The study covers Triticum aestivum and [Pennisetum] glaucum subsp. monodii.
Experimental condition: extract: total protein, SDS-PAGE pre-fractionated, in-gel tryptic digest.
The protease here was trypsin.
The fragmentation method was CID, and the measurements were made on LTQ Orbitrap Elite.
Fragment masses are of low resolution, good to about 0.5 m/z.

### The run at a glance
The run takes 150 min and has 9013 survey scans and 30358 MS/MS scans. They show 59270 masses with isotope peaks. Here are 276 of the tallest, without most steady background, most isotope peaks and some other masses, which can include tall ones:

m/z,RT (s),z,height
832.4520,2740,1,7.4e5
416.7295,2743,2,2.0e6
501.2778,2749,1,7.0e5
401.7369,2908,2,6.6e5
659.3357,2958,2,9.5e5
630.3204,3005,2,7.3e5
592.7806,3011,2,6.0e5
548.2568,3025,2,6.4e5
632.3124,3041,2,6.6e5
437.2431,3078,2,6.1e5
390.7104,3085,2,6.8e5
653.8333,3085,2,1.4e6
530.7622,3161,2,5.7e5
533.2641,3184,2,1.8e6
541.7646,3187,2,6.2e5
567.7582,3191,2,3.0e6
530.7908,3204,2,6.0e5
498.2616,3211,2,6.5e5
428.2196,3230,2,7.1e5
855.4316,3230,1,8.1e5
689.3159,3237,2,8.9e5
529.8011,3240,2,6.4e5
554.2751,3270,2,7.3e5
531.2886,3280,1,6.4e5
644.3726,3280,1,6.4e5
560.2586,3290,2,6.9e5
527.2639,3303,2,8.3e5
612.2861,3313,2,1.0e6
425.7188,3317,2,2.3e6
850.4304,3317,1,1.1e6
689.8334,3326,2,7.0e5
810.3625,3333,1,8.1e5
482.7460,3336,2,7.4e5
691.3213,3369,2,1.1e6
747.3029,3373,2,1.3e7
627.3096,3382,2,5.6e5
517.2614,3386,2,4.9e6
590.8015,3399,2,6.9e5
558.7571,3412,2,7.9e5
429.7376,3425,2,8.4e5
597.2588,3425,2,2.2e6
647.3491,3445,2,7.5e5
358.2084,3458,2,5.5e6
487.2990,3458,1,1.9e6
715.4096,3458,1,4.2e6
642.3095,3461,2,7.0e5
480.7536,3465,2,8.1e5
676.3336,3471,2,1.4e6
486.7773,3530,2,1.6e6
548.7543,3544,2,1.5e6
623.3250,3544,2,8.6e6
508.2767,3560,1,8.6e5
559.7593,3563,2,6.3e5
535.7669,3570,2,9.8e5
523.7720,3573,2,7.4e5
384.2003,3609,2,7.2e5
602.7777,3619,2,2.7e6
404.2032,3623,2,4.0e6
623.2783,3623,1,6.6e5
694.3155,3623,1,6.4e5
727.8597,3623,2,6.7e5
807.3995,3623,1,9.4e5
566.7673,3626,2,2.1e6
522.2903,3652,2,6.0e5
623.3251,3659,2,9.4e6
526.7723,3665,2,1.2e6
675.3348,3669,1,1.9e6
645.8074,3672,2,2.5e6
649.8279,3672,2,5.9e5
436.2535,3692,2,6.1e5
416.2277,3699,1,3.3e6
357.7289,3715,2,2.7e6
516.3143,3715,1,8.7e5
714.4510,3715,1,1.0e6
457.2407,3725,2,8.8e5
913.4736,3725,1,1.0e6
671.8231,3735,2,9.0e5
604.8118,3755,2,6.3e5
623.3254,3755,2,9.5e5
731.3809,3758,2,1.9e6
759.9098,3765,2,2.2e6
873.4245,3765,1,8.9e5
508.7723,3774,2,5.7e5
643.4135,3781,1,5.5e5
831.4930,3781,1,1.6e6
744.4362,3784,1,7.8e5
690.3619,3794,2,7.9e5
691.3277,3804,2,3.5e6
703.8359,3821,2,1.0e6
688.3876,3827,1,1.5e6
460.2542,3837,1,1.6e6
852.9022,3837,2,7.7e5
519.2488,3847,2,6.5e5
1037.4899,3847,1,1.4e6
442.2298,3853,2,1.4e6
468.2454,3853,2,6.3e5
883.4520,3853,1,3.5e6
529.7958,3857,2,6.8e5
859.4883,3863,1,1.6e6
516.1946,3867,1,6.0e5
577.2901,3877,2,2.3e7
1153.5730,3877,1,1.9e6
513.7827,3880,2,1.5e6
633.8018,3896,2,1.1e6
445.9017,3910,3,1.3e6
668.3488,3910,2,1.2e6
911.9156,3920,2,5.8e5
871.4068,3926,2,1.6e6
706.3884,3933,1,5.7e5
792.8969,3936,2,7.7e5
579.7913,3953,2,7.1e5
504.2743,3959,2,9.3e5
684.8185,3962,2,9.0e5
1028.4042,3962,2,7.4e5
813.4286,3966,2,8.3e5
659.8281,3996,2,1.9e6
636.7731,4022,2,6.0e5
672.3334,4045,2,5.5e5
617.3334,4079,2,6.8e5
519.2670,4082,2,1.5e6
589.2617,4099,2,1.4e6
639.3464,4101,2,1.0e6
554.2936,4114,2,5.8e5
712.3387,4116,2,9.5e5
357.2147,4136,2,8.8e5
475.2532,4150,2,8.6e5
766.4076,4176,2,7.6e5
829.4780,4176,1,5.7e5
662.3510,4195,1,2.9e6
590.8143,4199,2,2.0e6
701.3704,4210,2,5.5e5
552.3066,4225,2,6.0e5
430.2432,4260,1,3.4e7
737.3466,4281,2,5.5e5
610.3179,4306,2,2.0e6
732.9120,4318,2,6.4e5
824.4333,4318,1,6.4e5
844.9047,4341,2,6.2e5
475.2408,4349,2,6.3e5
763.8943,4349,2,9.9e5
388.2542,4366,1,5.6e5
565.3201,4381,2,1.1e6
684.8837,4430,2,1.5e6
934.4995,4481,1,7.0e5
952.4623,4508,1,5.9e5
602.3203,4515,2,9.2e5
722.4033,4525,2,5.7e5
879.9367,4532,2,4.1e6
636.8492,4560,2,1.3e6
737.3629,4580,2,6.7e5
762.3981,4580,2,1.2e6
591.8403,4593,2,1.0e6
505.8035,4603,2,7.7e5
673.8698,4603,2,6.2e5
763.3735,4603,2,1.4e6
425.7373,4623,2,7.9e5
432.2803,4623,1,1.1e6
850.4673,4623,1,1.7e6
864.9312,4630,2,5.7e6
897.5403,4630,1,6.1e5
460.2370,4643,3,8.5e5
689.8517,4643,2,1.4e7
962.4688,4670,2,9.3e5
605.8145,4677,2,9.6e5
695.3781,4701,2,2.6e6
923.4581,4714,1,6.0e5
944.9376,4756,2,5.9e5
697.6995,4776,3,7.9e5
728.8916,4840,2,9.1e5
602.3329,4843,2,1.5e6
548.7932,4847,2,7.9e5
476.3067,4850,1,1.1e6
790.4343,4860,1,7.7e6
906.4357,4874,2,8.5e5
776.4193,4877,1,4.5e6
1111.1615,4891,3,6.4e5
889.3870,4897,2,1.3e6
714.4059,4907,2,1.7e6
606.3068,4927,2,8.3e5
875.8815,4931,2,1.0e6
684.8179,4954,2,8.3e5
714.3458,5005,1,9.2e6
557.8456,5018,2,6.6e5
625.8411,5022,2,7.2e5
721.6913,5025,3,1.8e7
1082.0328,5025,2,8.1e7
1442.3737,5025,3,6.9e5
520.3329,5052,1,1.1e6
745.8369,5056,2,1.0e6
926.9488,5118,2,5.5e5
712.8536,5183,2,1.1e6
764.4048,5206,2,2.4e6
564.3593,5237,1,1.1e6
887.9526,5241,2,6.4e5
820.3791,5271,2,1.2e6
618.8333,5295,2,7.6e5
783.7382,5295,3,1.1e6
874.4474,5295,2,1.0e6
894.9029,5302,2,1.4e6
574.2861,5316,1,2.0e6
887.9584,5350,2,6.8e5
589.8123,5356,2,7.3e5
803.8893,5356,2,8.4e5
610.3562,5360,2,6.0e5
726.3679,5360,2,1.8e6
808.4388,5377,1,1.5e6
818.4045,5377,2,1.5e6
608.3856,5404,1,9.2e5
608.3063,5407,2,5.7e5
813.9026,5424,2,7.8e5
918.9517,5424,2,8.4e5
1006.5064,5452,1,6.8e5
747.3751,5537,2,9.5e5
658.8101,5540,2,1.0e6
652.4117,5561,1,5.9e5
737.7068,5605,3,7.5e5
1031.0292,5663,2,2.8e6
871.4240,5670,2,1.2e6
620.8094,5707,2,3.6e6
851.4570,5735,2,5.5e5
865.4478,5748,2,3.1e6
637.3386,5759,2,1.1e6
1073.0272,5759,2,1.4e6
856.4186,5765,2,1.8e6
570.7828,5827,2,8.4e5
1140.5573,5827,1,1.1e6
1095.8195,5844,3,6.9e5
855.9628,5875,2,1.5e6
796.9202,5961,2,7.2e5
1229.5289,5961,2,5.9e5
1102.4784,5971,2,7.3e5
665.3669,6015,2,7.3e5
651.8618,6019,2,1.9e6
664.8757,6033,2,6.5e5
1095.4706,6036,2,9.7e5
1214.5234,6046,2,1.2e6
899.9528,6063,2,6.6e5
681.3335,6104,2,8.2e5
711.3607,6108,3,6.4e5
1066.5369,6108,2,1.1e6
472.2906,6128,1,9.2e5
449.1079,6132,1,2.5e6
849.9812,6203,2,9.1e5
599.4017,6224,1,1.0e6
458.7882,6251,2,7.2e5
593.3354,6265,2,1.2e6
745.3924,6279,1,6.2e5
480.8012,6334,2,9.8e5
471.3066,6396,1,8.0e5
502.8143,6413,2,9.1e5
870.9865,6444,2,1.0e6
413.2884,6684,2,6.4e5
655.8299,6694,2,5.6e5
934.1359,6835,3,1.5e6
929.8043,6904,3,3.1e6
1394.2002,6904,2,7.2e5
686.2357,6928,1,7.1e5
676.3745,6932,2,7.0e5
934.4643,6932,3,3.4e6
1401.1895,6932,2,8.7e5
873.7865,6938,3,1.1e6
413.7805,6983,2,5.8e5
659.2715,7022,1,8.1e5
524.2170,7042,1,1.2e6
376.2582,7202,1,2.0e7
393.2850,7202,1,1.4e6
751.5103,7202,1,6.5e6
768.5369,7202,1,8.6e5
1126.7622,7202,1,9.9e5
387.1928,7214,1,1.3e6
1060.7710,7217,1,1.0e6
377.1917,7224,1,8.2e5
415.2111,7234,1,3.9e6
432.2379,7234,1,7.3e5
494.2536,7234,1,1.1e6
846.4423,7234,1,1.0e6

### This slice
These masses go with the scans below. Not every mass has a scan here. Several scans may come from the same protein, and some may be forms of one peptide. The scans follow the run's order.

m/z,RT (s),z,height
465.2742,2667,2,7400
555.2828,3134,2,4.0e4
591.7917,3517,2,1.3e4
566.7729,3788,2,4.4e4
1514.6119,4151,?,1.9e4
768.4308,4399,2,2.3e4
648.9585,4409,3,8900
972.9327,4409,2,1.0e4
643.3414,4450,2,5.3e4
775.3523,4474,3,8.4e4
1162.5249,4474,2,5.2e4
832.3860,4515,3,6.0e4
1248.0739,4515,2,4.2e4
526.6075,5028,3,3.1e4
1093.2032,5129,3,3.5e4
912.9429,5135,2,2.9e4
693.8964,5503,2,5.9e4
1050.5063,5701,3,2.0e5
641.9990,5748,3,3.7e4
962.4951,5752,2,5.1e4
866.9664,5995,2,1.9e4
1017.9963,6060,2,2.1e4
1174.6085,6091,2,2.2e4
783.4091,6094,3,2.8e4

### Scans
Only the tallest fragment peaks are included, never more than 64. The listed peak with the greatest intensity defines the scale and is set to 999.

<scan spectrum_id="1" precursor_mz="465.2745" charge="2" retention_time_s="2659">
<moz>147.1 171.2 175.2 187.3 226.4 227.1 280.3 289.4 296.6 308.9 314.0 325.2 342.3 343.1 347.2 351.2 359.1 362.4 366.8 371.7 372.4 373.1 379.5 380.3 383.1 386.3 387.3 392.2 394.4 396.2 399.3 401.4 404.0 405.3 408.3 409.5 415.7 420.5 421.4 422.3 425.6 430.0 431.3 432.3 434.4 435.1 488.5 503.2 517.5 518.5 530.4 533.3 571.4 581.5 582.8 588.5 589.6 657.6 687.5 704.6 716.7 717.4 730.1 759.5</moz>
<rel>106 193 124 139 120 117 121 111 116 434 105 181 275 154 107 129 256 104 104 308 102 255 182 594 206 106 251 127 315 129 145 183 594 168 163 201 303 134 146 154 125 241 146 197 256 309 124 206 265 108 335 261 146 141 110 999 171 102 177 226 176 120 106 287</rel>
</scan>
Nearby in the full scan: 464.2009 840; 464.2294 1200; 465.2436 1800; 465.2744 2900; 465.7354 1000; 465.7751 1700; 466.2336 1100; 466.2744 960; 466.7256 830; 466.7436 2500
Putative peptide: VAK(+43.01)AIQEK [probable, 90%]
Protein: phosphopyruvate hydratase (LOC123119121, A0A3B6MII9, Triticum aestivum)
Marked peaks: 588.5 is y5 | 380.3 is y6++ | 415.7 is y7++ | 759.5 is y6 | 342.3 is b3 | 517.5 is y4 | 171.2 is b2 | 325.2 is b3-NH3 | 589.6 is y5 isotope | 571.4 is y5-NH3 | 518.5 is y4 isotope | 386.3 is y3-H2O | 147.1 is y1

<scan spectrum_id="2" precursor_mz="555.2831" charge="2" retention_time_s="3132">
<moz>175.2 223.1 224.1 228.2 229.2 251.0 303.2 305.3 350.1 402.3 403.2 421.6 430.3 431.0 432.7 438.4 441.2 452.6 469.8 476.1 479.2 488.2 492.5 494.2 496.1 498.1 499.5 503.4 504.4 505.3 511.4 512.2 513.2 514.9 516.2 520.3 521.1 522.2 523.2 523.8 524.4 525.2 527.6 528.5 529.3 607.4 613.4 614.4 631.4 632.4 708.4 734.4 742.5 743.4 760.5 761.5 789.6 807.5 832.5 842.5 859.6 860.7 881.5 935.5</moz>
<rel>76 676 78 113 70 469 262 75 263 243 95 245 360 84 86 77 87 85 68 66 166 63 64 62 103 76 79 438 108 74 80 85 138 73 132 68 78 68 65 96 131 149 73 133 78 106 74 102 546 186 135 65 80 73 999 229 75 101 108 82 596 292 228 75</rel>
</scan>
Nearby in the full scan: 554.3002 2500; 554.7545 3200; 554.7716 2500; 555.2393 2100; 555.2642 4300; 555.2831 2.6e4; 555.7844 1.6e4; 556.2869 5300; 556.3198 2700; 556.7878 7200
Putative peptide: SYVEQTVQR [secure, 99%]
Protein: Peroxisomal membrane protein PEX14 (LOC123183847, A0A3B5XSK3, Triticum aestivum)
Marked peaks: 760.5 is y6 | 223.1 is a2 | 859.6 is y7 | 631.4 is y5 | 251.0 is b2 | 503.4 is y4 | 430.3 is y7++ | 860.7 is y7 isotope | 350.1 is b3 | 303.2 is y2 | 402.3 is y3 | 761.5 is y6 isotope | 632.4 is y5 isotope | 479.2 is b4 | 708.4 is b6 | 504.4 is y4 isotope | 607.4 is b5 | 614.4 is y5-NH3 | 807.5 is b7 | 842.5 is y7-NH3 | 742.5 is y6-H2O | 175.2 is y1 | 935.5 is b8 | 613.4 is y5-H2O

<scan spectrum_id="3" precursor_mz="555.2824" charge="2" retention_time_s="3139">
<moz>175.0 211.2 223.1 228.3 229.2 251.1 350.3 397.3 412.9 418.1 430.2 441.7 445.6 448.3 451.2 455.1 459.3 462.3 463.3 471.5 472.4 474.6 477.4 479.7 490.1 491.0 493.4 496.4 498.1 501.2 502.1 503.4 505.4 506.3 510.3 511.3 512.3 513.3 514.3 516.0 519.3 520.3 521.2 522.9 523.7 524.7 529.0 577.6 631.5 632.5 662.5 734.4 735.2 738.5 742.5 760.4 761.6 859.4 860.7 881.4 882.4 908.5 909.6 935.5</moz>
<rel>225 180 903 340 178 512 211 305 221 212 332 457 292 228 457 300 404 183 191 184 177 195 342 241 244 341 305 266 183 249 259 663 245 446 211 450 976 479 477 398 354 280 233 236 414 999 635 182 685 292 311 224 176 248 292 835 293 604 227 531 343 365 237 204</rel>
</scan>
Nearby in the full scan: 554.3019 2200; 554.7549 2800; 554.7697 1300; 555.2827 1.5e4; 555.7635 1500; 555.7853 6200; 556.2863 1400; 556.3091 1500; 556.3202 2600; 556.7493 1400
The same precursor as scan 2 and at about the same time. Shared peaks include scan 2's b3, b8, y1, y4, y5, y6, y7 and y7++.
Putative peptide: SYVEQTVQR [secure, 98%]
Protein: Peroxisomal membrane protein PEX14 (LOC123183847, A0A3B5XSK3, Triticum aestivum)
Marked peaks: 223.1 is a2 | 760.4 is y6 | 631.5 is y5 | 503.4 is y4 | 859.4 is y7 | 251.1 is b2 | 430.2 is y7++ | 761.6 is y6 isotope | 632.5 is y5 isotope | 175.0 is y1 | 350.3 is b3 | 935.5 is b8

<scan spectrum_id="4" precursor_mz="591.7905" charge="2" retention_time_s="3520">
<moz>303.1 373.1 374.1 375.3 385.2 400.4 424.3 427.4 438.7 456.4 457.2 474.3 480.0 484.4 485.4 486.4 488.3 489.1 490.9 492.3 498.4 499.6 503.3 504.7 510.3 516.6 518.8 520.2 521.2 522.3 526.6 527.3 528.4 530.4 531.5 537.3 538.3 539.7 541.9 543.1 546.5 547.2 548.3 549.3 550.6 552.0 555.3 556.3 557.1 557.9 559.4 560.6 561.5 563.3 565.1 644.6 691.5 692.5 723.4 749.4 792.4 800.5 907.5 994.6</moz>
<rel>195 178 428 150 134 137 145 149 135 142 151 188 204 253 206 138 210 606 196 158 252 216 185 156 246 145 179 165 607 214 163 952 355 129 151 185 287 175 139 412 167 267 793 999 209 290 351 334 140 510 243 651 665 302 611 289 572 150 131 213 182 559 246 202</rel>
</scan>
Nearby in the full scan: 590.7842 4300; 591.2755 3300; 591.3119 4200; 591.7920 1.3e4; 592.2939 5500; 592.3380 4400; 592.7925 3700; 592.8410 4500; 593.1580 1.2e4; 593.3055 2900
Putative peptide: TSSDTVAFAGAR [secure, 99%]
Protein: SHSP domain-containing protein (LOC123092647, A0A3B6IQX6, Triticum aestivum)
Marked peaks: 521.2 is y5 | 691.5 is y7 | 374.1 is y4 | 907.5 is y9 | 522.3 is y5 isotope | 994.6 is y10 | 303.1 is y3 | 474.3 is b5-H2O | 503.3 is y5-H2O | 792.4 is y8 | 373.1 is b4-H2O | 492.3 is b5 | 375.3 is y4 isotope | 692.5 is y7 isotope

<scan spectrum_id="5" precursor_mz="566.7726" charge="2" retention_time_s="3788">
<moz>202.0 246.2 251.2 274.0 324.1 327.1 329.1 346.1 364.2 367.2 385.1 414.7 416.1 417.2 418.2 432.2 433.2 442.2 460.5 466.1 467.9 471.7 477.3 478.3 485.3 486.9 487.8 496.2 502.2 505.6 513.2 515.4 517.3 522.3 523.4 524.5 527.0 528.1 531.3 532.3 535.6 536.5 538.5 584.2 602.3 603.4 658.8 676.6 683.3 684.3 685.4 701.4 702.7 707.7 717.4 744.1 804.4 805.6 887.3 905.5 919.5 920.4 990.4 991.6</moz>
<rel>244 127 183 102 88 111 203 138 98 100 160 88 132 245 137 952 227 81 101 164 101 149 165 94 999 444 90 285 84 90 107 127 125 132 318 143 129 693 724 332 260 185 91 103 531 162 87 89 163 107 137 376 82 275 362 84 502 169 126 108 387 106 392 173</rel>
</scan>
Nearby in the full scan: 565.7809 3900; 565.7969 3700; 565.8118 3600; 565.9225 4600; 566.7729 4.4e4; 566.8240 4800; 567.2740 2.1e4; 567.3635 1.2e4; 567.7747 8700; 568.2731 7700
Putative peptide: AAADSDAVWAR [secure, 99%]
Protein: F-box domain-containing protein (CFC21_085253, A0A9R1L885, Triticum aestivum)
Marked peaks: 432.2 is y3 | 531.3 is y4 | 602.3 is y5 | 804.4 is y7 | 990.4 is y9 | 919.5 is y8 | 701.4 is b8 | 717.4 is y6 | 532.3 is y4 isotope | 433.2 is y3 isotope | 329.1 is b4 | 991.6 is y9 isotope | 805.6 is y7 isotope | 683.3 is b8-H2O | 603.4 is y5 isotope | 416.1 is b5 | 246.2 is y2 | 513.2 is b6-H2O | 920.4 is y8 isotope | 584.2 is b7-H2O

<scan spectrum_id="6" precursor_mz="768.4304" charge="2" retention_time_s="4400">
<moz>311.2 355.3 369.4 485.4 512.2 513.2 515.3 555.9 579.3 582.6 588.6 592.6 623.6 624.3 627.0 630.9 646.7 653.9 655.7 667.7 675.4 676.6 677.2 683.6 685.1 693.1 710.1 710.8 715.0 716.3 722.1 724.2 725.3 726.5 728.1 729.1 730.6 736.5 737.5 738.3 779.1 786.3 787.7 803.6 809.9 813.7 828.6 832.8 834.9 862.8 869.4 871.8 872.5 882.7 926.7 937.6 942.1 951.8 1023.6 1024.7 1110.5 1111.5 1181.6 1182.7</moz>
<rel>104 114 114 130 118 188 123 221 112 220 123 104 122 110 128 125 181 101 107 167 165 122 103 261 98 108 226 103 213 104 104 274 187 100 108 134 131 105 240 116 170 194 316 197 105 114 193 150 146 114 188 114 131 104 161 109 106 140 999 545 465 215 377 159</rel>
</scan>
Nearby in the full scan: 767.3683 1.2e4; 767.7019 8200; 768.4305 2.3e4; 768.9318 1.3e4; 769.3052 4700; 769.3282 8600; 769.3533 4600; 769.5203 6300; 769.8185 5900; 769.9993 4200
Putative peptide: AVAIASPGGPEALQVR [secure, 99%]
Protein: Enoyl reductase (ER) domain-containing protein (CFC21_089990, A0A9R1IM31, Triticum aestivum)
Marked peaks: 1023.6 is y10 | 1024.7 is y10 isotope | 1110.5 is y11 | 1181.6 is y12 | 683.6 is y14++ | 555.9 is y11++ | 1111.5 is y11 isotope | 869.4 is y8 | 513.2 is b6 | 1182.7 is y12 isotope | 515.3 is y4 | 512.2 is y10++ | 355.3 is b4

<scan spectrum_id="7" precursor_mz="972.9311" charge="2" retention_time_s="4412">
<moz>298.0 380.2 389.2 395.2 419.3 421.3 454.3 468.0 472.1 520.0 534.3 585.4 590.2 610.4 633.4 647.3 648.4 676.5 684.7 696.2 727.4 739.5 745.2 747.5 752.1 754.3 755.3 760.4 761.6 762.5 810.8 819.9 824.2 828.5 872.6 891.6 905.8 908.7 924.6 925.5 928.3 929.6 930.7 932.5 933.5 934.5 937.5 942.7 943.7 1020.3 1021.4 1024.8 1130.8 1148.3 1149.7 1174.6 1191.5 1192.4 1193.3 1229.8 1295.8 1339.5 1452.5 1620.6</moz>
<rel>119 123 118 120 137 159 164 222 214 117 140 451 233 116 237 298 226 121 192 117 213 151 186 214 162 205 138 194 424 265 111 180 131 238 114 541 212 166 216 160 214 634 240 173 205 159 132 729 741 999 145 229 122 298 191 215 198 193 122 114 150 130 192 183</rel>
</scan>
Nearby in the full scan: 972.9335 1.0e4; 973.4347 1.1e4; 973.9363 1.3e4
Putative peptide: TYDLNFK(+43.01)EENNDGSQK [probable, 90%]
Protein: phosphopyruvate hydratase (LOC123119121, A0A3B6MII9, Triticum aestivum)
Marked peaks: 1020.3 is y9 | 891.6 is y8 | 590.2 is b5-NH3 | 1174.6 is y10-NH3 | 754.3 is b6 | 1191.5 is y10 | 1452.5 is y12 | 1021.4 is y9 isotope | 534.3 is y5 | 419.3 is y4 | 380.2 is b3

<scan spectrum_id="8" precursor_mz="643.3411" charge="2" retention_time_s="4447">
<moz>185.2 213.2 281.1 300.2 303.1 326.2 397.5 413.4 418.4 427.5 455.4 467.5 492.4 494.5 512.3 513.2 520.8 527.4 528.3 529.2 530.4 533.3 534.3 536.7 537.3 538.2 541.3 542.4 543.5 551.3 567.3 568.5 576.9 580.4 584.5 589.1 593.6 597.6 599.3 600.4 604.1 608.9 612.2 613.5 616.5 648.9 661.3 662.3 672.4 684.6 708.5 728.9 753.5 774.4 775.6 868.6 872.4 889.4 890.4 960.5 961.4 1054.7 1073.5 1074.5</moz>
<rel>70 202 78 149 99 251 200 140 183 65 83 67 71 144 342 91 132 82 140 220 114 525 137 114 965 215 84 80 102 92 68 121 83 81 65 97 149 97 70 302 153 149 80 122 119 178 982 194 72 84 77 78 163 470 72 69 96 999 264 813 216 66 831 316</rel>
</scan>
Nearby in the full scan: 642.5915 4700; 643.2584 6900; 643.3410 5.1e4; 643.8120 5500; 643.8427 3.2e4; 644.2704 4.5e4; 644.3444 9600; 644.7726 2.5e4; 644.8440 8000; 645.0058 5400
Putative peptide: VILADIQDDAGR [secure, 99%]
Protein: Ketoreductase domain-containing protein (CFC21_022654, A0A9R1J8B9, Triticum aestivum)
Marked peaks: 889.4 is y8 | 661.3 is y6 | 537.3 is y10++ | 1073.5 is y10 | 960.5 is y9 | 533.3 is y5 | 774.4 is y7 | 512.3 is b5 | 1074.5 is y10 isotope | 890.4 is y8 isotope | 326.2 is b3 | 961.4 is y9 isotope | 213.2 is b2 | 662.3 is y6 isotope | 753.5 is b7 | 534.3 is y5 isotope | 303.1 is y3 | 872.4 is y8-NH3 | 513.2 is b5 isotope | 775.6 is y7 isotope | 185.2 is a2 | 868.6 is b8 | 1054.7 is b10

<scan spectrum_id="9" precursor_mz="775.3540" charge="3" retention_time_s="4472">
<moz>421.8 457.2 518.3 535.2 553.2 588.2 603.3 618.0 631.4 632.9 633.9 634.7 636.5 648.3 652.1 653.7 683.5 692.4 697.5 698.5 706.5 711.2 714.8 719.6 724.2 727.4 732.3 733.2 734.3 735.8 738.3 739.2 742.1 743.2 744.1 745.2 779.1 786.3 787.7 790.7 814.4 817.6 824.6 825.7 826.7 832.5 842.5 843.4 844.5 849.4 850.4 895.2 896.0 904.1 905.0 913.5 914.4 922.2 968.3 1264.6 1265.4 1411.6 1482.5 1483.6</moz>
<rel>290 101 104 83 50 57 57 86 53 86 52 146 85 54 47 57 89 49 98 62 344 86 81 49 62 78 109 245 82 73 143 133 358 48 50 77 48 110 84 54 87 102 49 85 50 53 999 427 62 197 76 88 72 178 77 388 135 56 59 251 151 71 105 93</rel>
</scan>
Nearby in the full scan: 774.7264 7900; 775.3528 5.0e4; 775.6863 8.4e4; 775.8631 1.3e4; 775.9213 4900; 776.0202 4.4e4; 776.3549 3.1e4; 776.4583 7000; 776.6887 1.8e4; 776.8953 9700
Putative peptide: YGQDATNVGDEGGFAPNIQENK [secure, 99%]
Protein: phosphopyruvate hydratase (LOC123119121, A0A3B6MII9, Triticum aestivum)
Marked peaks: 842.5 is y7 | 843.4 is y7 isotope | 913.5 is y8 | 742.1 is b15++ | 706.5 is b14++ | 421.8 is y7++ | 1264.6 is b13 | 733.2 is b7-NH3 or b15-H2O++ | 849.4 is b8 | 904.1 is b18++ | 1265.4 is b13 isotope | 738.3 is y14++ | 914.4 is y8 isotope | 732.3 is b7-H2O | 1482.5 is b15 | 518.3 is y4 | 457.2 is y8++ | 697.5 is b14-H2O++ | 1483.6 is b15 isotope | 895.2 is b18-H2O++ or y17++ | 632.9 is b13++ | 636.5 is b6 | 787.7 is y15++ | 535.2 is b5 | 727.4 is y6-H2O | 850.4 is b8 isotope | 1411.6 is b14 | 631.4 is y5 | 832.5 is b8-NH3

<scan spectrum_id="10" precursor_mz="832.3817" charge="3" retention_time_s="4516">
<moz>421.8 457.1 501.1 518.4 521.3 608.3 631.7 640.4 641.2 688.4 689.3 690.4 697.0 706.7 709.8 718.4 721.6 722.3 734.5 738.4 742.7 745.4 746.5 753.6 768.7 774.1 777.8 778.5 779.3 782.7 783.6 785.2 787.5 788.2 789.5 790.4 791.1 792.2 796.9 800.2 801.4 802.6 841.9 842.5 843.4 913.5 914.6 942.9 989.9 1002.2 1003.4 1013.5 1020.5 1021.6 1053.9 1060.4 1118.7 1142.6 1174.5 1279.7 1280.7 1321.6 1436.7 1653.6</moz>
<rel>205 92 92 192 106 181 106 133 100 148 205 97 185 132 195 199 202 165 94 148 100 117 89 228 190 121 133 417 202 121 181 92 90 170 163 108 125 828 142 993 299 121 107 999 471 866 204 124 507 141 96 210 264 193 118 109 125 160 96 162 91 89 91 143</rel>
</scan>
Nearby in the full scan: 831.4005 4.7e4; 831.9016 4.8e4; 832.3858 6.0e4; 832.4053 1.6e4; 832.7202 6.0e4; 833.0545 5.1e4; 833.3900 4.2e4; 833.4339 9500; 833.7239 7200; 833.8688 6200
Relative to scan 9, the neutral mass is about 171.08 Da heavier. The peaks in common include scan 9's y4, y7, y7++, y8 and y14++. Shifted by that mass, divided by the ion's charge: scan 9's b8 to 1020.5 (b9 here), b13++ to 718.4 (b14++ here), b14++ to 792.2 (b15++ here), b15 to 1653.6 (b16 here), b18++ to 989.9 (b19++ here).
Putative peptide: K(+43.01)YGQDATNVGDEGGFAPNIQENK [favoured, 75%] / (+43.01)-KYGQDATNVGDEGGFAPNIQENK [outside chance, 10%]
Protein: phosphopyruvate hydratase (LOC123119121, A0A3B6MII9, Triticum aestivum)
Marked peaks for the leading candidate: 842.5 is y7 | 913.5 is y8 | 792.2 is b15++ | 989.9 is b19++ | 843.4 is y7 isotope | 1020.5 is b9 | 421.8 is y7++ | 914.6 is y8 isotope | 718.4 is b14++ | 1021.6 is b9 isotope | 518.4 is y4 | 788.2 is y15++ | 738.4 is y14++ | 688.4 is b6-H2O | 1653.6 is b16 | 1053.9 is b20++ | 745.4 is y6 | 1060.4 is y9 or b10-NH3 | 1174.5 is y11 or b11-H2O | 1321.6 is b12

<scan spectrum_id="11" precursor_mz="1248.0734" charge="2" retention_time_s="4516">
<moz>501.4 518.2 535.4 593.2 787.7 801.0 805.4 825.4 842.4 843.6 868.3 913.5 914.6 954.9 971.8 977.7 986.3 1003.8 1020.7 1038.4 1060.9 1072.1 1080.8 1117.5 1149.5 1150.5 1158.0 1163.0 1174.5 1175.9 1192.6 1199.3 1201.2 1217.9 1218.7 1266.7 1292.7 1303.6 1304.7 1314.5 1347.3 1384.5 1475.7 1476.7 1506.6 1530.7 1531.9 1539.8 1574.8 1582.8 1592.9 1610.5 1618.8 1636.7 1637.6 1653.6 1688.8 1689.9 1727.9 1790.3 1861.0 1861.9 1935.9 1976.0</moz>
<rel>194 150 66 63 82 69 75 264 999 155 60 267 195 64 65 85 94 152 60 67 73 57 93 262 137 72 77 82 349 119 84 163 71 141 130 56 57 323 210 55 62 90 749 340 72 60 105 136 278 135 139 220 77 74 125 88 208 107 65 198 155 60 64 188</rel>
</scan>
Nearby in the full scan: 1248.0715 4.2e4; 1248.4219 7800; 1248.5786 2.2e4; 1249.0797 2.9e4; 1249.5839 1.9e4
Compared with scan 9, this peptide measures about 171.09 Da heavier. The peaks in common include that scan's y4, y7 and y8. Moved by the same mass: scan 9's b8 to 1020.7 (b9 here), b14 to 1582.8 (b15 here), b15 to 1653.6 (b16 here).
Putative peptide: K(+43.01)YGQDATNVGDEGGFAPNIQENK [favoured, 80%] / (+43.01)-KYGQDATNVGDEGGFAPNIQENK [outside chance, 10%]
Protein: phosphopyruvate hydratase (LOC123119121, A0A3B6MII9, Triticum aestivum)
Marked peaks for the leading candidate: 842.4 is y7 | 1475.7 is y14 | 1174.5 is y11 or b11-H2O | 1476.7 is y14 isotope | 1303.6 is y12 | 1574.8 is y15 | 913.5 is y8 | 825.4 is y7-NH3 | 1117.5 is y10 | 1304.7 is y12 isotope | 1688.8 is y16 | 914.6 is y8 isotope | 1976.0 is y19 | 843.6 is y7 isotope | 1861.0 is y18 | 518.2 is y4 | 1582.8 is b15 | 1689.9 is y16 isotope | 1080.8 is y21++ | 1653.6 is b16 | 1192.6 is b11 | 1163.0 is y22++ | 1636.7 is b16-NH3 | 1861.9 is y18 isotope | 1020.7 is b9 | 1072.1 is y21-H2O++

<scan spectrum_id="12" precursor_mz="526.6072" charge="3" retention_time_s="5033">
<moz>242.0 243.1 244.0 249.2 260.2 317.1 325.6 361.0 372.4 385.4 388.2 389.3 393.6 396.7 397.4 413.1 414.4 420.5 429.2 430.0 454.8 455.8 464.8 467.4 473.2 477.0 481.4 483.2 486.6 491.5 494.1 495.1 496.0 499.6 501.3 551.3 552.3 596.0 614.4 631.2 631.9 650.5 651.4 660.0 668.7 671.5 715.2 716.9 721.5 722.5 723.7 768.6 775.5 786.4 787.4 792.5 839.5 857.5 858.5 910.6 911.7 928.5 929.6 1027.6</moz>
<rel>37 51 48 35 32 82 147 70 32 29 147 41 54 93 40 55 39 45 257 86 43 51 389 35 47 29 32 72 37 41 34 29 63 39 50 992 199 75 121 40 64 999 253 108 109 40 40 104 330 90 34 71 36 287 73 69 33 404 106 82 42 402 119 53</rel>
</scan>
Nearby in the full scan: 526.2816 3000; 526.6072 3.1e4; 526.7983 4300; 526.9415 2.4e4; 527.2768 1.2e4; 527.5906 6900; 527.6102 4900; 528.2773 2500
Putative peptide: IEEELGDAAVYAGLK [secure, 99%]
Protein: phosphopyruvate hydratase (LOC123119121, A0A3B6MII9, Triticum aestivum)
Marked peaks: 650.5 is y6 | 551.3 is y5 | 857.5 is b8 | 928.5 is b9 | 464.8 is b9++ | 721.5 is y7 | 786.4 is b7 | 429.2 is b8++ | 651.4 is y6 isotope | 552.3 is y5 isotope | 388.2 is y4 | 614.4 is b5 | 929.6 is b9 isotope | 668.7 is y13++ | 660.0 is b13++ | 858.5 is b8 isotope | 396.7 is y8++ | 722.5 is y7 isotope | 317.1 is y3 | 787.4 is b7 isotope | 792.5 is y8 | 1027.6 is b10 | 243.1 is b2 | 501.3 is b4 | 389.3 is y4 isotope | 671.5 is b6 | 775.5 is y8-NH3 | 260.2 is y2

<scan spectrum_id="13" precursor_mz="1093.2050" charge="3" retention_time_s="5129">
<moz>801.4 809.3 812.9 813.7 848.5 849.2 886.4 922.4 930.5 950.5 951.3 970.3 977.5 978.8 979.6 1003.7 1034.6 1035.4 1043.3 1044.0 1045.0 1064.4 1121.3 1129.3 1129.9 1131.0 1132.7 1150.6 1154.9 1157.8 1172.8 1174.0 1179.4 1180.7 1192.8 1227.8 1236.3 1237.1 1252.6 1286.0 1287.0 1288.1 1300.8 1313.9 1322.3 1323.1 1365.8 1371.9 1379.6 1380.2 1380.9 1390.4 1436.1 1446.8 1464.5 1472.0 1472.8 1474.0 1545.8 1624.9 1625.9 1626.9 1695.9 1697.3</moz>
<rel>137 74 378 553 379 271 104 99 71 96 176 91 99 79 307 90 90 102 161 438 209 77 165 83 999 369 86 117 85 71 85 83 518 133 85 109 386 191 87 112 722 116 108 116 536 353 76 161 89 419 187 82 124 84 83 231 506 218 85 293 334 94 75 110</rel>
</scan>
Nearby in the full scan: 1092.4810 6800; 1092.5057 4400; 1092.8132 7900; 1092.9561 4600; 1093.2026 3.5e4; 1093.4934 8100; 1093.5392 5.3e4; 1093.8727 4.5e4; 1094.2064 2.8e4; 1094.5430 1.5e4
Putative peptide: K(+43.01)YGQDATNVGDEGGFAPNIQENKEGLELLK [favoured, 75%] / (+43.01)-KYGQDATNVGDEGGFAPNIQENKEGLELLK [outside chance, 10%]
Protein: phosphopyruvate hydratase (LOC123119121, A0A3B6MII9, Triticum aestivum)
Marked peaks for the leading candidate: 1129.9 is y21++ | 1287.0 is y24++ | 1322.3 is y25++ | 1179.4 is y22++ | 1044.0 is y19++ | 1236.3 is y23++ | 848.5 is y15++ | 812.9 is y14++ | 1625.9 is y14 isotope | 1624.9 is y14 | 801.4 is y7 | 1300.8 is y11 | 922.4 is y16++ | 950.5 is y17++ | 1379.6 is y26++ or b26-H2O++ | 1172.8 is y10 | 1695.9 is y15

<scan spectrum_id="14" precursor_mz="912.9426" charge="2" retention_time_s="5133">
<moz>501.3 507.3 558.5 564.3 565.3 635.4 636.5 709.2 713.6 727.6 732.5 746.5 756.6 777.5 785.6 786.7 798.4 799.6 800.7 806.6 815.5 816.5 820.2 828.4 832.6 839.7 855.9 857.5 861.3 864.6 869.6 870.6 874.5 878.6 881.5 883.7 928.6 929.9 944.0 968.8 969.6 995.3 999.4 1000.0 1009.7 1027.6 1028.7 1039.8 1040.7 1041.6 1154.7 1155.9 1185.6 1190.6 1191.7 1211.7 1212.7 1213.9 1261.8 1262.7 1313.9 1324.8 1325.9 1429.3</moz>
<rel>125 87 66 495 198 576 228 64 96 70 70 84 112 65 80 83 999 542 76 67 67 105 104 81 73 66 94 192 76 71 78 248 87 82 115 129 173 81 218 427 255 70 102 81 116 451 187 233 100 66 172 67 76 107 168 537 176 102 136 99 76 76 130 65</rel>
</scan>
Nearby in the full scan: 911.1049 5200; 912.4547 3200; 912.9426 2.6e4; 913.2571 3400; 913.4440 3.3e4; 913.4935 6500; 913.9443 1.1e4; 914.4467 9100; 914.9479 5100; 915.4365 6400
Putative peptide: IEEELGDAAVYAGANFR [secure, 99%]
Protein: a variant or close relative of phosphopyruvate hydratase (LOC123119121, A0A3B6MII9, Triticum aestivum)
Marked peaks: 798.4 is y7 | 635.4 is y6 | 799.6 is y7 isotope | 1211.7 is y12 | 564.3 is y5 | 1027.6 is b10 | 968.8 is y9 | 969.6 is y9 isotope | 1039.8 is y10 | 636.5 is y6 isotope | 565.3 is y5 isotope | 857.5 is b8 | 1028.7 is b10 isotope | 1212.7 is y12 isotope | 928.6 is b9 | 1154.7 is y11 | 1261.8 is b12 | 501.3 is b4 | 1009.7 is b10-H2O | 1190.6 is b11 | 1040.7 is y10 isotope | 1262.7 is b12 isotope | 507.3 is y4 | 786.7 is b7 | 1324.8 is y13 | 727.6 is y14++

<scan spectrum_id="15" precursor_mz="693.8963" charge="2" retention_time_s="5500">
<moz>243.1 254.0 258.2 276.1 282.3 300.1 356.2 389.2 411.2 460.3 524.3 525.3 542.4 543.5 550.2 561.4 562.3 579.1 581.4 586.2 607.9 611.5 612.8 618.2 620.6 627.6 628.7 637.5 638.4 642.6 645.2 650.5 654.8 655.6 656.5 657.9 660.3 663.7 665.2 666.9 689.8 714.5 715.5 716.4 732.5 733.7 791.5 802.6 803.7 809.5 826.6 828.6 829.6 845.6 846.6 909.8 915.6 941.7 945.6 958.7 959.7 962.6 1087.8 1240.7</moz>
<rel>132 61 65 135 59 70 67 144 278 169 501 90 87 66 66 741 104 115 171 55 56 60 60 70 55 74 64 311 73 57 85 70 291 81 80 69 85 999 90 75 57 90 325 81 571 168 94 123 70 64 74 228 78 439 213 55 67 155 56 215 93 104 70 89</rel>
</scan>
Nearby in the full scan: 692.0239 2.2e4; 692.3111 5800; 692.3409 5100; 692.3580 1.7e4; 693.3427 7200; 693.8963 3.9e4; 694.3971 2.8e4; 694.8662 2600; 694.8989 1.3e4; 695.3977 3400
Putative peptide: EGLELLK(+43.01)TAIEK [probable, 90%]
Protein: phosphopyruvate hydratase (LOC123119121, A0A3B6MII9, Triticum aestivum)
Marked peaks: 561.4 is y5 | 732.5 is y6 | 524.3 is b5-H2O | 845.6 is y7 | 715.5 is y6-NH3 | 637.5 is b6-H2O | 411.2 is b4-H2O | 828.6 is y7-NH3 | 958.7 is y8 | 846.6 is y7 isotope | 460.3 is y4 | 733.7 is y6 isotope | 941.7 is y8-NH3 | 389.2 is y3 | 276.1 is y2 | 562.3 is y5 isotope | 959.7 is y8 isotope | 525.3 is b5-H2O isotope | 714.5 is y6-H2O | 1240.7 is b11 | 542.4 is b5 | 716.4 is y6-NH3 isotope | 829.6 is y7-NH3 isotope | 826.6 is b7 | 1087.8 is y9 | 258.2 is y2-H2O | 809.5 is b7-NH3 | 282.3 is b3-H2O

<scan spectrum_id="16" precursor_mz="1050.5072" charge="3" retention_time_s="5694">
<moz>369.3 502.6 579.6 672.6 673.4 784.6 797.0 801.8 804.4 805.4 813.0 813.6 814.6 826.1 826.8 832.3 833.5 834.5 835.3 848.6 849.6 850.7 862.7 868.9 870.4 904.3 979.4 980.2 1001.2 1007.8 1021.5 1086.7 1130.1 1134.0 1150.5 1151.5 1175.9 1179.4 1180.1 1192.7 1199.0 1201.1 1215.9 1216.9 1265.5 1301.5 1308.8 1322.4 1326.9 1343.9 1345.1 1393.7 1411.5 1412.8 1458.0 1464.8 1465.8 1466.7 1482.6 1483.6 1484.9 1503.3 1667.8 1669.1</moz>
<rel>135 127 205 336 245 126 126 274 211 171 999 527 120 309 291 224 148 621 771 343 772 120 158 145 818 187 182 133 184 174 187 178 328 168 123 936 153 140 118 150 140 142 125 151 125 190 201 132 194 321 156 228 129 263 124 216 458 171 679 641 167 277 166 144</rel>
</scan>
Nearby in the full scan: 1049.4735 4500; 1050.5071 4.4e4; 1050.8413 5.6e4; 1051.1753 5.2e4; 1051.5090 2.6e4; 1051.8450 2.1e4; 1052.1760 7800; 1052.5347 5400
Putative peptide: YGQDATNVGDEGGFAPNIQENK(+43.01)EGLELLK [uncertain, 40%]
Protein: phosphopyruvate hydratase (LOC123119121, A0A3B6MII9, Triticum aestivum), if the peptide is right
Marked peaks: 1151.5 is y21++ | 870.4 is y15++ | 849.6 is b8 | 1482.6 is b15 | 1483.6 is b15 isotope | 834.5 is y14++ | 672.6 is y6 | 1343.9 is y11 | 801.8 is y7 | 1393.7 is b14-H2O | 1326.9 is y11-NH3 | 904.3 is b18++ | 1021.5 is b10 | 1086.7 is y9 | 1484.9 is y28-H2O++ | 1411.5 is b14 | 502.6 is y4 | 784.6 is y7-NH3 | 1215.9 is y10 | 1150.5 is b11 | 850.7 is b8 isotope

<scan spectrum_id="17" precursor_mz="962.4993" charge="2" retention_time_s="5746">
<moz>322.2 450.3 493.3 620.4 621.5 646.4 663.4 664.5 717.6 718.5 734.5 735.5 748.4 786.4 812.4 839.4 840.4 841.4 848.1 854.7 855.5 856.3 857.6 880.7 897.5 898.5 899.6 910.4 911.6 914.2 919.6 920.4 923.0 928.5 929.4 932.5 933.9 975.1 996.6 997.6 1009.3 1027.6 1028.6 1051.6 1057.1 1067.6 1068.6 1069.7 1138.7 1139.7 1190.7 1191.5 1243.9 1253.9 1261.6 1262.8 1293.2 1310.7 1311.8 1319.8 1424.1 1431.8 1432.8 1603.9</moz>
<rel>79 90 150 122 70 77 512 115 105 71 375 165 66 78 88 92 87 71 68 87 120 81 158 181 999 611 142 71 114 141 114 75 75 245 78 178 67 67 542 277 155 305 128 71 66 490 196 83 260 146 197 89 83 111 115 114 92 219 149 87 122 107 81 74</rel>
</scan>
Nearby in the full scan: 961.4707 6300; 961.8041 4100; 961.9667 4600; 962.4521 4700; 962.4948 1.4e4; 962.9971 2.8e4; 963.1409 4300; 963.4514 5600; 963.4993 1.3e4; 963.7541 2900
Compared with scan 12, the neutral mass is about 346.18 Da heavier. Shared peaks include scan 12's b7, b9 and b10. Shifted by that mass: that scan's y3 to 663.4 (y5 here), y4 to 734.5 (y6 here), y5 to 897.5 (y7 here), y6 to 996.6 (y8 here), y7 to 1067.6 (y9 here).
Putative peptide: IEEELGDAAVYAGLK(+43.01)FR [probable, 90%]
Protein: phosphopyruvate hydratase (LOC123119121, A0A3B6MII9, Triticum aestivum)
Marked peaks: 897.5 is y7 | 898.5 is y7 isotope | 996.6 is y8 | 663.4 is y5 | 1067.6 is y9 | 734.5 is y6 | 1027.6 is b10 | 997.6 is y8 isotope | 1138.7 is y10 | 928.5 is b9 | 1310.7 is y12 | 1190.7 is b11 | 1068.6 is y9 isotope | 735.5 is y6 isotope | 493.3 is y3 | 1311.8 is y12 isotope | 1139.7 is y10 isotope | 1028.6 is b10 isotope | 1261.6 is b12 | 664.5 is y5 isotope | 1262.8 is b12 isotope | 1431.8 is b14 | 839.4 is b8-H2O | 1191.5 is b11 isotope | 1432.8 is b14 isotope | 322.2 is y2 | 929.4 is b9 isotope | 786.4 is b7 | 646.4 is y5-NH3 | 910.4 is b9-H2O

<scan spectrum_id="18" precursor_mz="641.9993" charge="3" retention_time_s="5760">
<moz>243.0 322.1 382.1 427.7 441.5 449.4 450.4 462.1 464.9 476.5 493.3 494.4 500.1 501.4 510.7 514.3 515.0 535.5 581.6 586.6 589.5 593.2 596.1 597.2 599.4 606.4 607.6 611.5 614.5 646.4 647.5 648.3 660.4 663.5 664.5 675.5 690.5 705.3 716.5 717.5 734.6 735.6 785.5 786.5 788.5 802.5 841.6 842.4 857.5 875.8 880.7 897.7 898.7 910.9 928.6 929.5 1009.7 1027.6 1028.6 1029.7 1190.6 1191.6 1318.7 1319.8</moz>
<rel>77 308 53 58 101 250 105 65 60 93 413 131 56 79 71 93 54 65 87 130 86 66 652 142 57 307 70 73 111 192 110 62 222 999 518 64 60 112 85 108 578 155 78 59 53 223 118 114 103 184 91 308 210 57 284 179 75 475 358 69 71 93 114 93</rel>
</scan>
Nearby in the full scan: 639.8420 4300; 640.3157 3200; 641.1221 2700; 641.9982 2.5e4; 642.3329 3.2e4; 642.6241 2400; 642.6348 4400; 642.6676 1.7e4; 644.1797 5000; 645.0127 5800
Same neutral mass as scan 17, in a different charge state and at about the same time. Recurring here: that scan's b9, b10, b11, y2, y3, y5, y6 and y7.
Putative peptide: IEEELGDAAVYAGLK(+43.01)FR [probable, 90%]
Protein: phosphopyruvate hydratase (LOC123119121, A0A3B6MII9, Triticum aestivum)
Marked peaks: 663.5 is y5 | 596.1 is b11++ | 734.6 is y6 | 664.5 is y5 isotope | 1027.6 is b10 | 493.3 is y3 | 1028.6 is b10 isotope | 322.1 is y2 | 897.7 is y7 | 606.4 is y4 | 928.6 is b9 | 449.4 is y7++ | 898.7 is y7 isotope | 646.4 is y5-NH3 | 875.8 is b16++ | 929.5 is b9 isotope | 735.6 is y6 isotope | 494.4 is y3 isotope | 841.6 is y15++ | 1318.7 is b13 | 614.5 is b5 | 717.5 is y6-NH3 | 857.5 is b8 | 1319.8 is b13 isotope | 514.3 is b10++ | 589.5 is y4-NH3 | 716.5 is b14++ or y6-H2O | 501.4 is b4 | 1190.6 is b11 | 607.6 is y4 isotope | 464.9 is b9++ | 786.5 is b7

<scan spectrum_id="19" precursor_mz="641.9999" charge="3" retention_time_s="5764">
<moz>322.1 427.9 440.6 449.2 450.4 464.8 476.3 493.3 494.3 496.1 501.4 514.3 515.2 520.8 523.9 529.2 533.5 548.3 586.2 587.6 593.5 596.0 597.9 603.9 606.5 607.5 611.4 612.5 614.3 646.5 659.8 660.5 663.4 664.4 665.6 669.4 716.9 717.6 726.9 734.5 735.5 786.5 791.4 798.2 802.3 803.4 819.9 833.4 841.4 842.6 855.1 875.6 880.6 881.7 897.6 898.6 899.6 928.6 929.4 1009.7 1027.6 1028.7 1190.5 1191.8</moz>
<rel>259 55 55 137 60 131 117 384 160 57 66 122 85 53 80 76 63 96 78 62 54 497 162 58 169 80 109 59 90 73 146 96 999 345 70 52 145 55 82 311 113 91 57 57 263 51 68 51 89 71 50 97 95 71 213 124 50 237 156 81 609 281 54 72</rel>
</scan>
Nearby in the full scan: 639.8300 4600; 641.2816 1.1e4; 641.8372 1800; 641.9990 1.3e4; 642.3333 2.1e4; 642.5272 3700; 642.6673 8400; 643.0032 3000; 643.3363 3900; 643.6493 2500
The same precursor as scan 18 and at about the same time. Shared peaks include scan 18's b16++, y2, y3, y4, y5, y6, y7 and y15++.
Putative peptide: IEEELGDAAVYAGLK(+43.01)FR [probable, 90%]
Protein: phosphopyruvate hydratase (LOC123119121, A0A3B6MII9, Triticum aestivum)
Marked peaks: 663.4 is y5 | 1027.6 is b10 | 596.0 is b11++ | 493.3 is y3 | 664.4 is y5 isotope | 734.5 is y6 | 1028.7 is b10 isotope | 802.3 is b15++ | 322.1 is y2 | 928.6 is b9 | 897.6 is y7 | 606.5 is y4 | 494.3 is y3 isotope | 929.4 is b9 isotope | 659.8 is b13++ | 464.8 is b9++ | 898.6 is y7 isotope | 514.3 is b10++ | 476.3 is y3-NH3 | 735.5 is y6 isotope | 875.6 is b16++ | 880.6 is y7-NH3 | 786.5 is b7 | 614.3 is b5 | 841.4 is y15++ | 607.5 is y4 isotope | 646.5 is y5-NH3 | 501.4 is b4

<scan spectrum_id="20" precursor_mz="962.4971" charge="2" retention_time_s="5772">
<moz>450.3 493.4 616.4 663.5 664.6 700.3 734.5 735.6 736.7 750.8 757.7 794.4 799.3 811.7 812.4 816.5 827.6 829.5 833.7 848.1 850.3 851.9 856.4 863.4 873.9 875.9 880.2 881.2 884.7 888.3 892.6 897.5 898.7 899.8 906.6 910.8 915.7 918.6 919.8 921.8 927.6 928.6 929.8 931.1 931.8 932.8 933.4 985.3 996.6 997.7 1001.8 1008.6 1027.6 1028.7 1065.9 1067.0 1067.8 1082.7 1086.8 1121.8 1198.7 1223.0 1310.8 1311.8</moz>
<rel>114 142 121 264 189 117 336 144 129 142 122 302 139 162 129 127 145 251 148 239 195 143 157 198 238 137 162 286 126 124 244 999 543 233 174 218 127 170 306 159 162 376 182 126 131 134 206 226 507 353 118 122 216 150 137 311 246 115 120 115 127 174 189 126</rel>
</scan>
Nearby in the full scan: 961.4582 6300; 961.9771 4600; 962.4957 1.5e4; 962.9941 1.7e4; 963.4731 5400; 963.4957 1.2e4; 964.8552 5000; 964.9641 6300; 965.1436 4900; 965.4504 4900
Same neutral mass as scan 19, at another charge and at about the same time. Recurring here: that scan's b9, b10, y3, y5, y6 and y7.
Putative peptide: IEEELGDAAVYAGLK(+43.01)FR [probable, 90%]
Protein: phosphopyruvate hydratase (LOC123119121, A0A3B6MII9, Triticum aestivum)
Marked peaks: 897.5 is y7 | 898.7 is y7 isotope | 996.6 is y8 | 928.6 is b9 | 997.7 is y8 isotope | 734.5 is y6 | 663.5 is y5 | 1067.8 is y9 | 1027.6 is b10 | 1310.8 is y12 | 1028.7 is b10 isotope | 735.6 is y6 isotope | 493.4 is y3 | 1311.8 is y12 isotope

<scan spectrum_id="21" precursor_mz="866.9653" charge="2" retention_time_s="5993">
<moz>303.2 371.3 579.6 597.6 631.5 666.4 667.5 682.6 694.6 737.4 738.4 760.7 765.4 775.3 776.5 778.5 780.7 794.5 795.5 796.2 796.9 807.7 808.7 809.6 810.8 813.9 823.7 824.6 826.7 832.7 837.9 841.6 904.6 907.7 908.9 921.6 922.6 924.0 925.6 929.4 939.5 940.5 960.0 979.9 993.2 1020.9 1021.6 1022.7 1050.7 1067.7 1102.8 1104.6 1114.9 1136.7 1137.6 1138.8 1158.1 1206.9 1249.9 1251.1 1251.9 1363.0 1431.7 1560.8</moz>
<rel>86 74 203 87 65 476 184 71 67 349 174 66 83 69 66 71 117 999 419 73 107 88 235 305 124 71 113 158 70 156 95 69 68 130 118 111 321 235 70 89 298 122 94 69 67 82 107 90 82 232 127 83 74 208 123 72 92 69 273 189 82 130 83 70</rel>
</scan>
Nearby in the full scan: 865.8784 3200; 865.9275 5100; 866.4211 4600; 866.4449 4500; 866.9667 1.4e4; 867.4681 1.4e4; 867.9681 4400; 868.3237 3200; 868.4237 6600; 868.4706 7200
Putative peptide: GVDVILDNIGASYLQR [secure, 99%]
Protein: Enoyl reductase (ER) domain-containing protein (CFC21_089990, A0A9R1IM31, Triticum aestivum)
Marked peaks: 794.5 is y7 | 666.4 is y5 | 795.5 is y7 isotope | 737.4 is y6 | 922.6 is b9-NH3 | 809.6 is b8-NH3 | 939.5 is b9 | 1249.9 is y11 | 1067.7 is b11 | 1136.7 is y10 | 579.6 is y4 or b6-H2O | 1251.1 is y11 isotope | 667.5 is y5 isotope | 738.4 is y6 isotope | 907.7 is y8 | 1363.0 is y12 | 810.8 is b8-NH3 isotope | 1137.6 is y10 isotope | 940.5 is b9 isotope | 921.6 is b9-H2O | 1021.6 is y9 | 597.6 is b6 | 303.2 is y2 | 1050.7 is b11-NH3 | 371.3 is b4 | 826.7 is b8 | 694.6 is b7-H2O | 776.5 is y7-H2O

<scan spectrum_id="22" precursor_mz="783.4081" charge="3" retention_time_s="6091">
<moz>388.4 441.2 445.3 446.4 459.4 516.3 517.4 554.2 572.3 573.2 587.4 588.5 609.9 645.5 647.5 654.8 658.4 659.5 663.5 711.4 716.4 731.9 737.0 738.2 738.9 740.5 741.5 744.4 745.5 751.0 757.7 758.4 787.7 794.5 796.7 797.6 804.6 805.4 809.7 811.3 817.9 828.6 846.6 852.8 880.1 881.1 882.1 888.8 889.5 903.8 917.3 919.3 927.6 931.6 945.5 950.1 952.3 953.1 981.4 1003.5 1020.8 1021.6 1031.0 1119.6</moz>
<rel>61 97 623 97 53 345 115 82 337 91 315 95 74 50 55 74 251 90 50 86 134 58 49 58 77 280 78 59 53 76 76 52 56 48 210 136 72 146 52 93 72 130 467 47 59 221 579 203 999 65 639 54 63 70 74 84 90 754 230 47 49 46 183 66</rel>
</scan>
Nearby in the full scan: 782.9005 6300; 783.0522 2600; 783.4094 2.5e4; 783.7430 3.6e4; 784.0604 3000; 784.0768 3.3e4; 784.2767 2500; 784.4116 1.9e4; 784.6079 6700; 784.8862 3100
Putative peptide: EVDDLPAPGEGEVLVAVAAAGVNR [secure, 99%]
Protein: Enoyl reductase (ER) domain-containing protein (CFC21_089990, A0A9R1IM31, Triticum aestivum)
Marked peaks: 889.5 is y19++ | 917.3 is b19++ | 445.3 is y4 | 516.3 is y5 | 572.3 is b5 | 587.4 is y6 | 740.5 is b7 or y8-NH3 | 658.4 is y7 | 981.4 is b21++ | 796.7 is b16++ or y17-NH3++ | 1031.0 is b22++ | 805.4 is y17++ | 828.6 is y9 | 517.4 is y5 isotope | 446.4 is y4 isotope | 441.2 is b4-H2O | 588.5 is y6 isotope | 573.2 is b5 isotope | 659.5 is y7 isotope | 711.4 is b14++ | 554.2 is b5-H2O | 945.5 is y20++ | 927.6 is y10 | 388.4 is y3 | 459.4 is b4 | 663.5 is y14++

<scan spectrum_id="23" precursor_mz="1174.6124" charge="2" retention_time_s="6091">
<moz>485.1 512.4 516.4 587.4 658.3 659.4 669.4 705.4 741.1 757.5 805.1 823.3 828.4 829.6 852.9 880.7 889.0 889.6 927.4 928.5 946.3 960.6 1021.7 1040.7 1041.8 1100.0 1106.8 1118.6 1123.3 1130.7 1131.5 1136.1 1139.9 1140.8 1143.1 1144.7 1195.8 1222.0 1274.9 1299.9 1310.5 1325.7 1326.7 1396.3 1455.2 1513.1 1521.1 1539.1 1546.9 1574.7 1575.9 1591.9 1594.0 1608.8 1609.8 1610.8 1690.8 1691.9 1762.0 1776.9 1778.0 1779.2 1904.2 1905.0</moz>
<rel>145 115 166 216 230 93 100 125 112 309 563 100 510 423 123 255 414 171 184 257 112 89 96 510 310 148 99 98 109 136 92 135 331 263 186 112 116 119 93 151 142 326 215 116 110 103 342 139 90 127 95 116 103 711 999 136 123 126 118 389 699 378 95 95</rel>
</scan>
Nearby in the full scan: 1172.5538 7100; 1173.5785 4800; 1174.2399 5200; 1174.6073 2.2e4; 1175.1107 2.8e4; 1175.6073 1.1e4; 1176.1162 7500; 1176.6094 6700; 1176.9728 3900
The same neutral mass as scan 22, in a different charge state and at about the same time. Shared peaks include scan 22's y5, y6, y7, y9, y10 and y17++.
Putative peptide: EVDDLPAPGEGEVLVAVAAAGVNR [secure, 99%]
Protein: Enoyl reductase (ER) domain-containing protein (CFC21_089990, A0A9R1IM31, Triticum aestivum)
Marked peaks: 1608.8 is y17 | 805.1 is y17++ | 828.4 is y9 | 1040.7 is y11 | 889.0 is y19++ | 1776.9 is y19 | 1139.9 is y12 | 1325.7 is y14 | 1041.8 is y11 isotope | 757.5 is y8 | 1140.8 is y12 isotope | 658.3 is y7 | 587.4 is y6 | 1326.7 is y14 isotope | 927.4 is y10 | 516.4 is y5 | 1691.9 is b17 isotope | 1690.8 is b17 | 1762.0 is b18 | 1591.9 is b16 | 669.4 is b6 | 1905.0 is b20 isotope | 1904.2 is b20 | 659.4 is y7 isotope

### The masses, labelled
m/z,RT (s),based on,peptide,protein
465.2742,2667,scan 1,VAK(+43.01)AIQEK,phosphopyruvate hydratase (A0A3B6MII9)
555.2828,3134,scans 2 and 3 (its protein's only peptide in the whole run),SYVEQTVQR,Peroxisomal membrane protein PEX14 (A0A3B5XSK3) (rests on one peptide)
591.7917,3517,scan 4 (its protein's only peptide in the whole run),TSSDTVAFAGAR,SHSP domain-containing protein (A0A3B6IQX6) (rests on one peptide)
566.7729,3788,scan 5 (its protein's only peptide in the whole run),AAADSDAVWAR,F-box domain-containing protein (A0A9R1L885) (rests on one peptide)
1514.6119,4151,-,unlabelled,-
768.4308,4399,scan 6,AVAIASPGGPEALQVR,Enoyl reductase (ER) domain-containing protein (A0A9R1IM31)
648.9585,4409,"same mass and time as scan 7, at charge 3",TYDLNFK(+43.01)EENNDGSQK,phosphopyruvate hydratase (A0A3B6MII9)
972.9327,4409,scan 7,TYDLNFK(+43.01)EENNDGSQK,phosphopyruvate hydratase (A0A3B6MII9)
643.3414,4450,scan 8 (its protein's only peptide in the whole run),VILADIQDDAGR,Ketoreductase domain-containing protein (A0A9R1J8B9) (rests on one peptide)
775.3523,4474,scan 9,YGQDATNVGDEGGFAPNIQENK,phosphopyruvate hydratase (A0A3B6MII9)
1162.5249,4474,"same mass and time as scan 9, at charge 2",YGQDATNVGDEGGFAPNIQENK,phosphopyruvate hydratase (A0A3B6MII9)
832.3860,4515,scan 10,K(+43.01)YGQDATNVGDEGGFAPNIQENK (site uncertain),phosphopyruvate hydratase (A0A3B6MII9)
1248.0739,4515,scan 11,K(+43.01)YGQDATNVGDEGGFAPNIQENK (site uncertain),phosphopyruvate hydratase (A0A3B6MII9)
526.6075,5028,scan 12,IEEELGDAAVYAGLK,phosphopyruvate hydratase (A0A3B6MII9)
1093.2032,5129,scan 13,K(+43.01)YGQDATNVGDEGGFAPNIQENKEGLELLK (site uncertain),phosphopyruvate hydratase (A0A3B6MII9)
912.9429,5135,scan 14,IEEELGDAAVYAGANFR,a variant or close relative of phosphopyruvate hydratase (A0A3B6MII9)
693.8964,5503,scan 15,EGLELLK(+43.01)TAIEK,phosphopyruvate hydratase (A0A3B6MII9)
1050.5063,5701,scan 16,YGQDATNVGDEGGFAPNIQENK(+43.01)EGLELLK (only a guess),"phosphopyruvate hydratase (A0A3B6MII9), if the peptide is right"
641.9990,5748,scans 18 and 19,IEEELGDAAVYAGLK(+43.01)FR,phosphopyruvate hydratase (A0A3B6MII9)
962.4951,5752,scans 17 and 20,IEEELGDAAVYAGLK(+43.01)FR,phosphopyruvate hydratase (A0A3B6MII9)
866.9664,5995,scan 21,GVDVILDNIGASYLQR,Enoyl reductase (ER) domain-containing protein (A0A9R1IM31)
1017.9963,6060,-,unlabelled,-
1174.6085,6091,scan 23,EVDDLPAPGEGEVLVAVAAAGVNR,Enoyl reductase (ER) domain-containing protein (A0A9R1IM31)
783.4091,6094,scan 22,EVDDLPAPGEGEVLVAVAAAGVNR,Enoyl reductase (ER) domain-containing protein (A0A9R1IM31)

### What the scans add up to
- Scans 1, 7, 9, 10, 11, 12, 13, 14, 15, 17, 18, 19 and 20: 9 peptides of phosphopyruvate hydratase (LOC123119121, A0A3B6MII9, Triticum aestivum) or of its close relatives. Scan 16 may belong here too.
- Scans 6, 21, 22 and 23: 3 peptides of Enoyl reductase (ER) domain-containing protein (CFC21_089990, A0A9R1IM31, Triticum aestivum). These scans cover residues 3-42 and 210-225 of its 327 residues.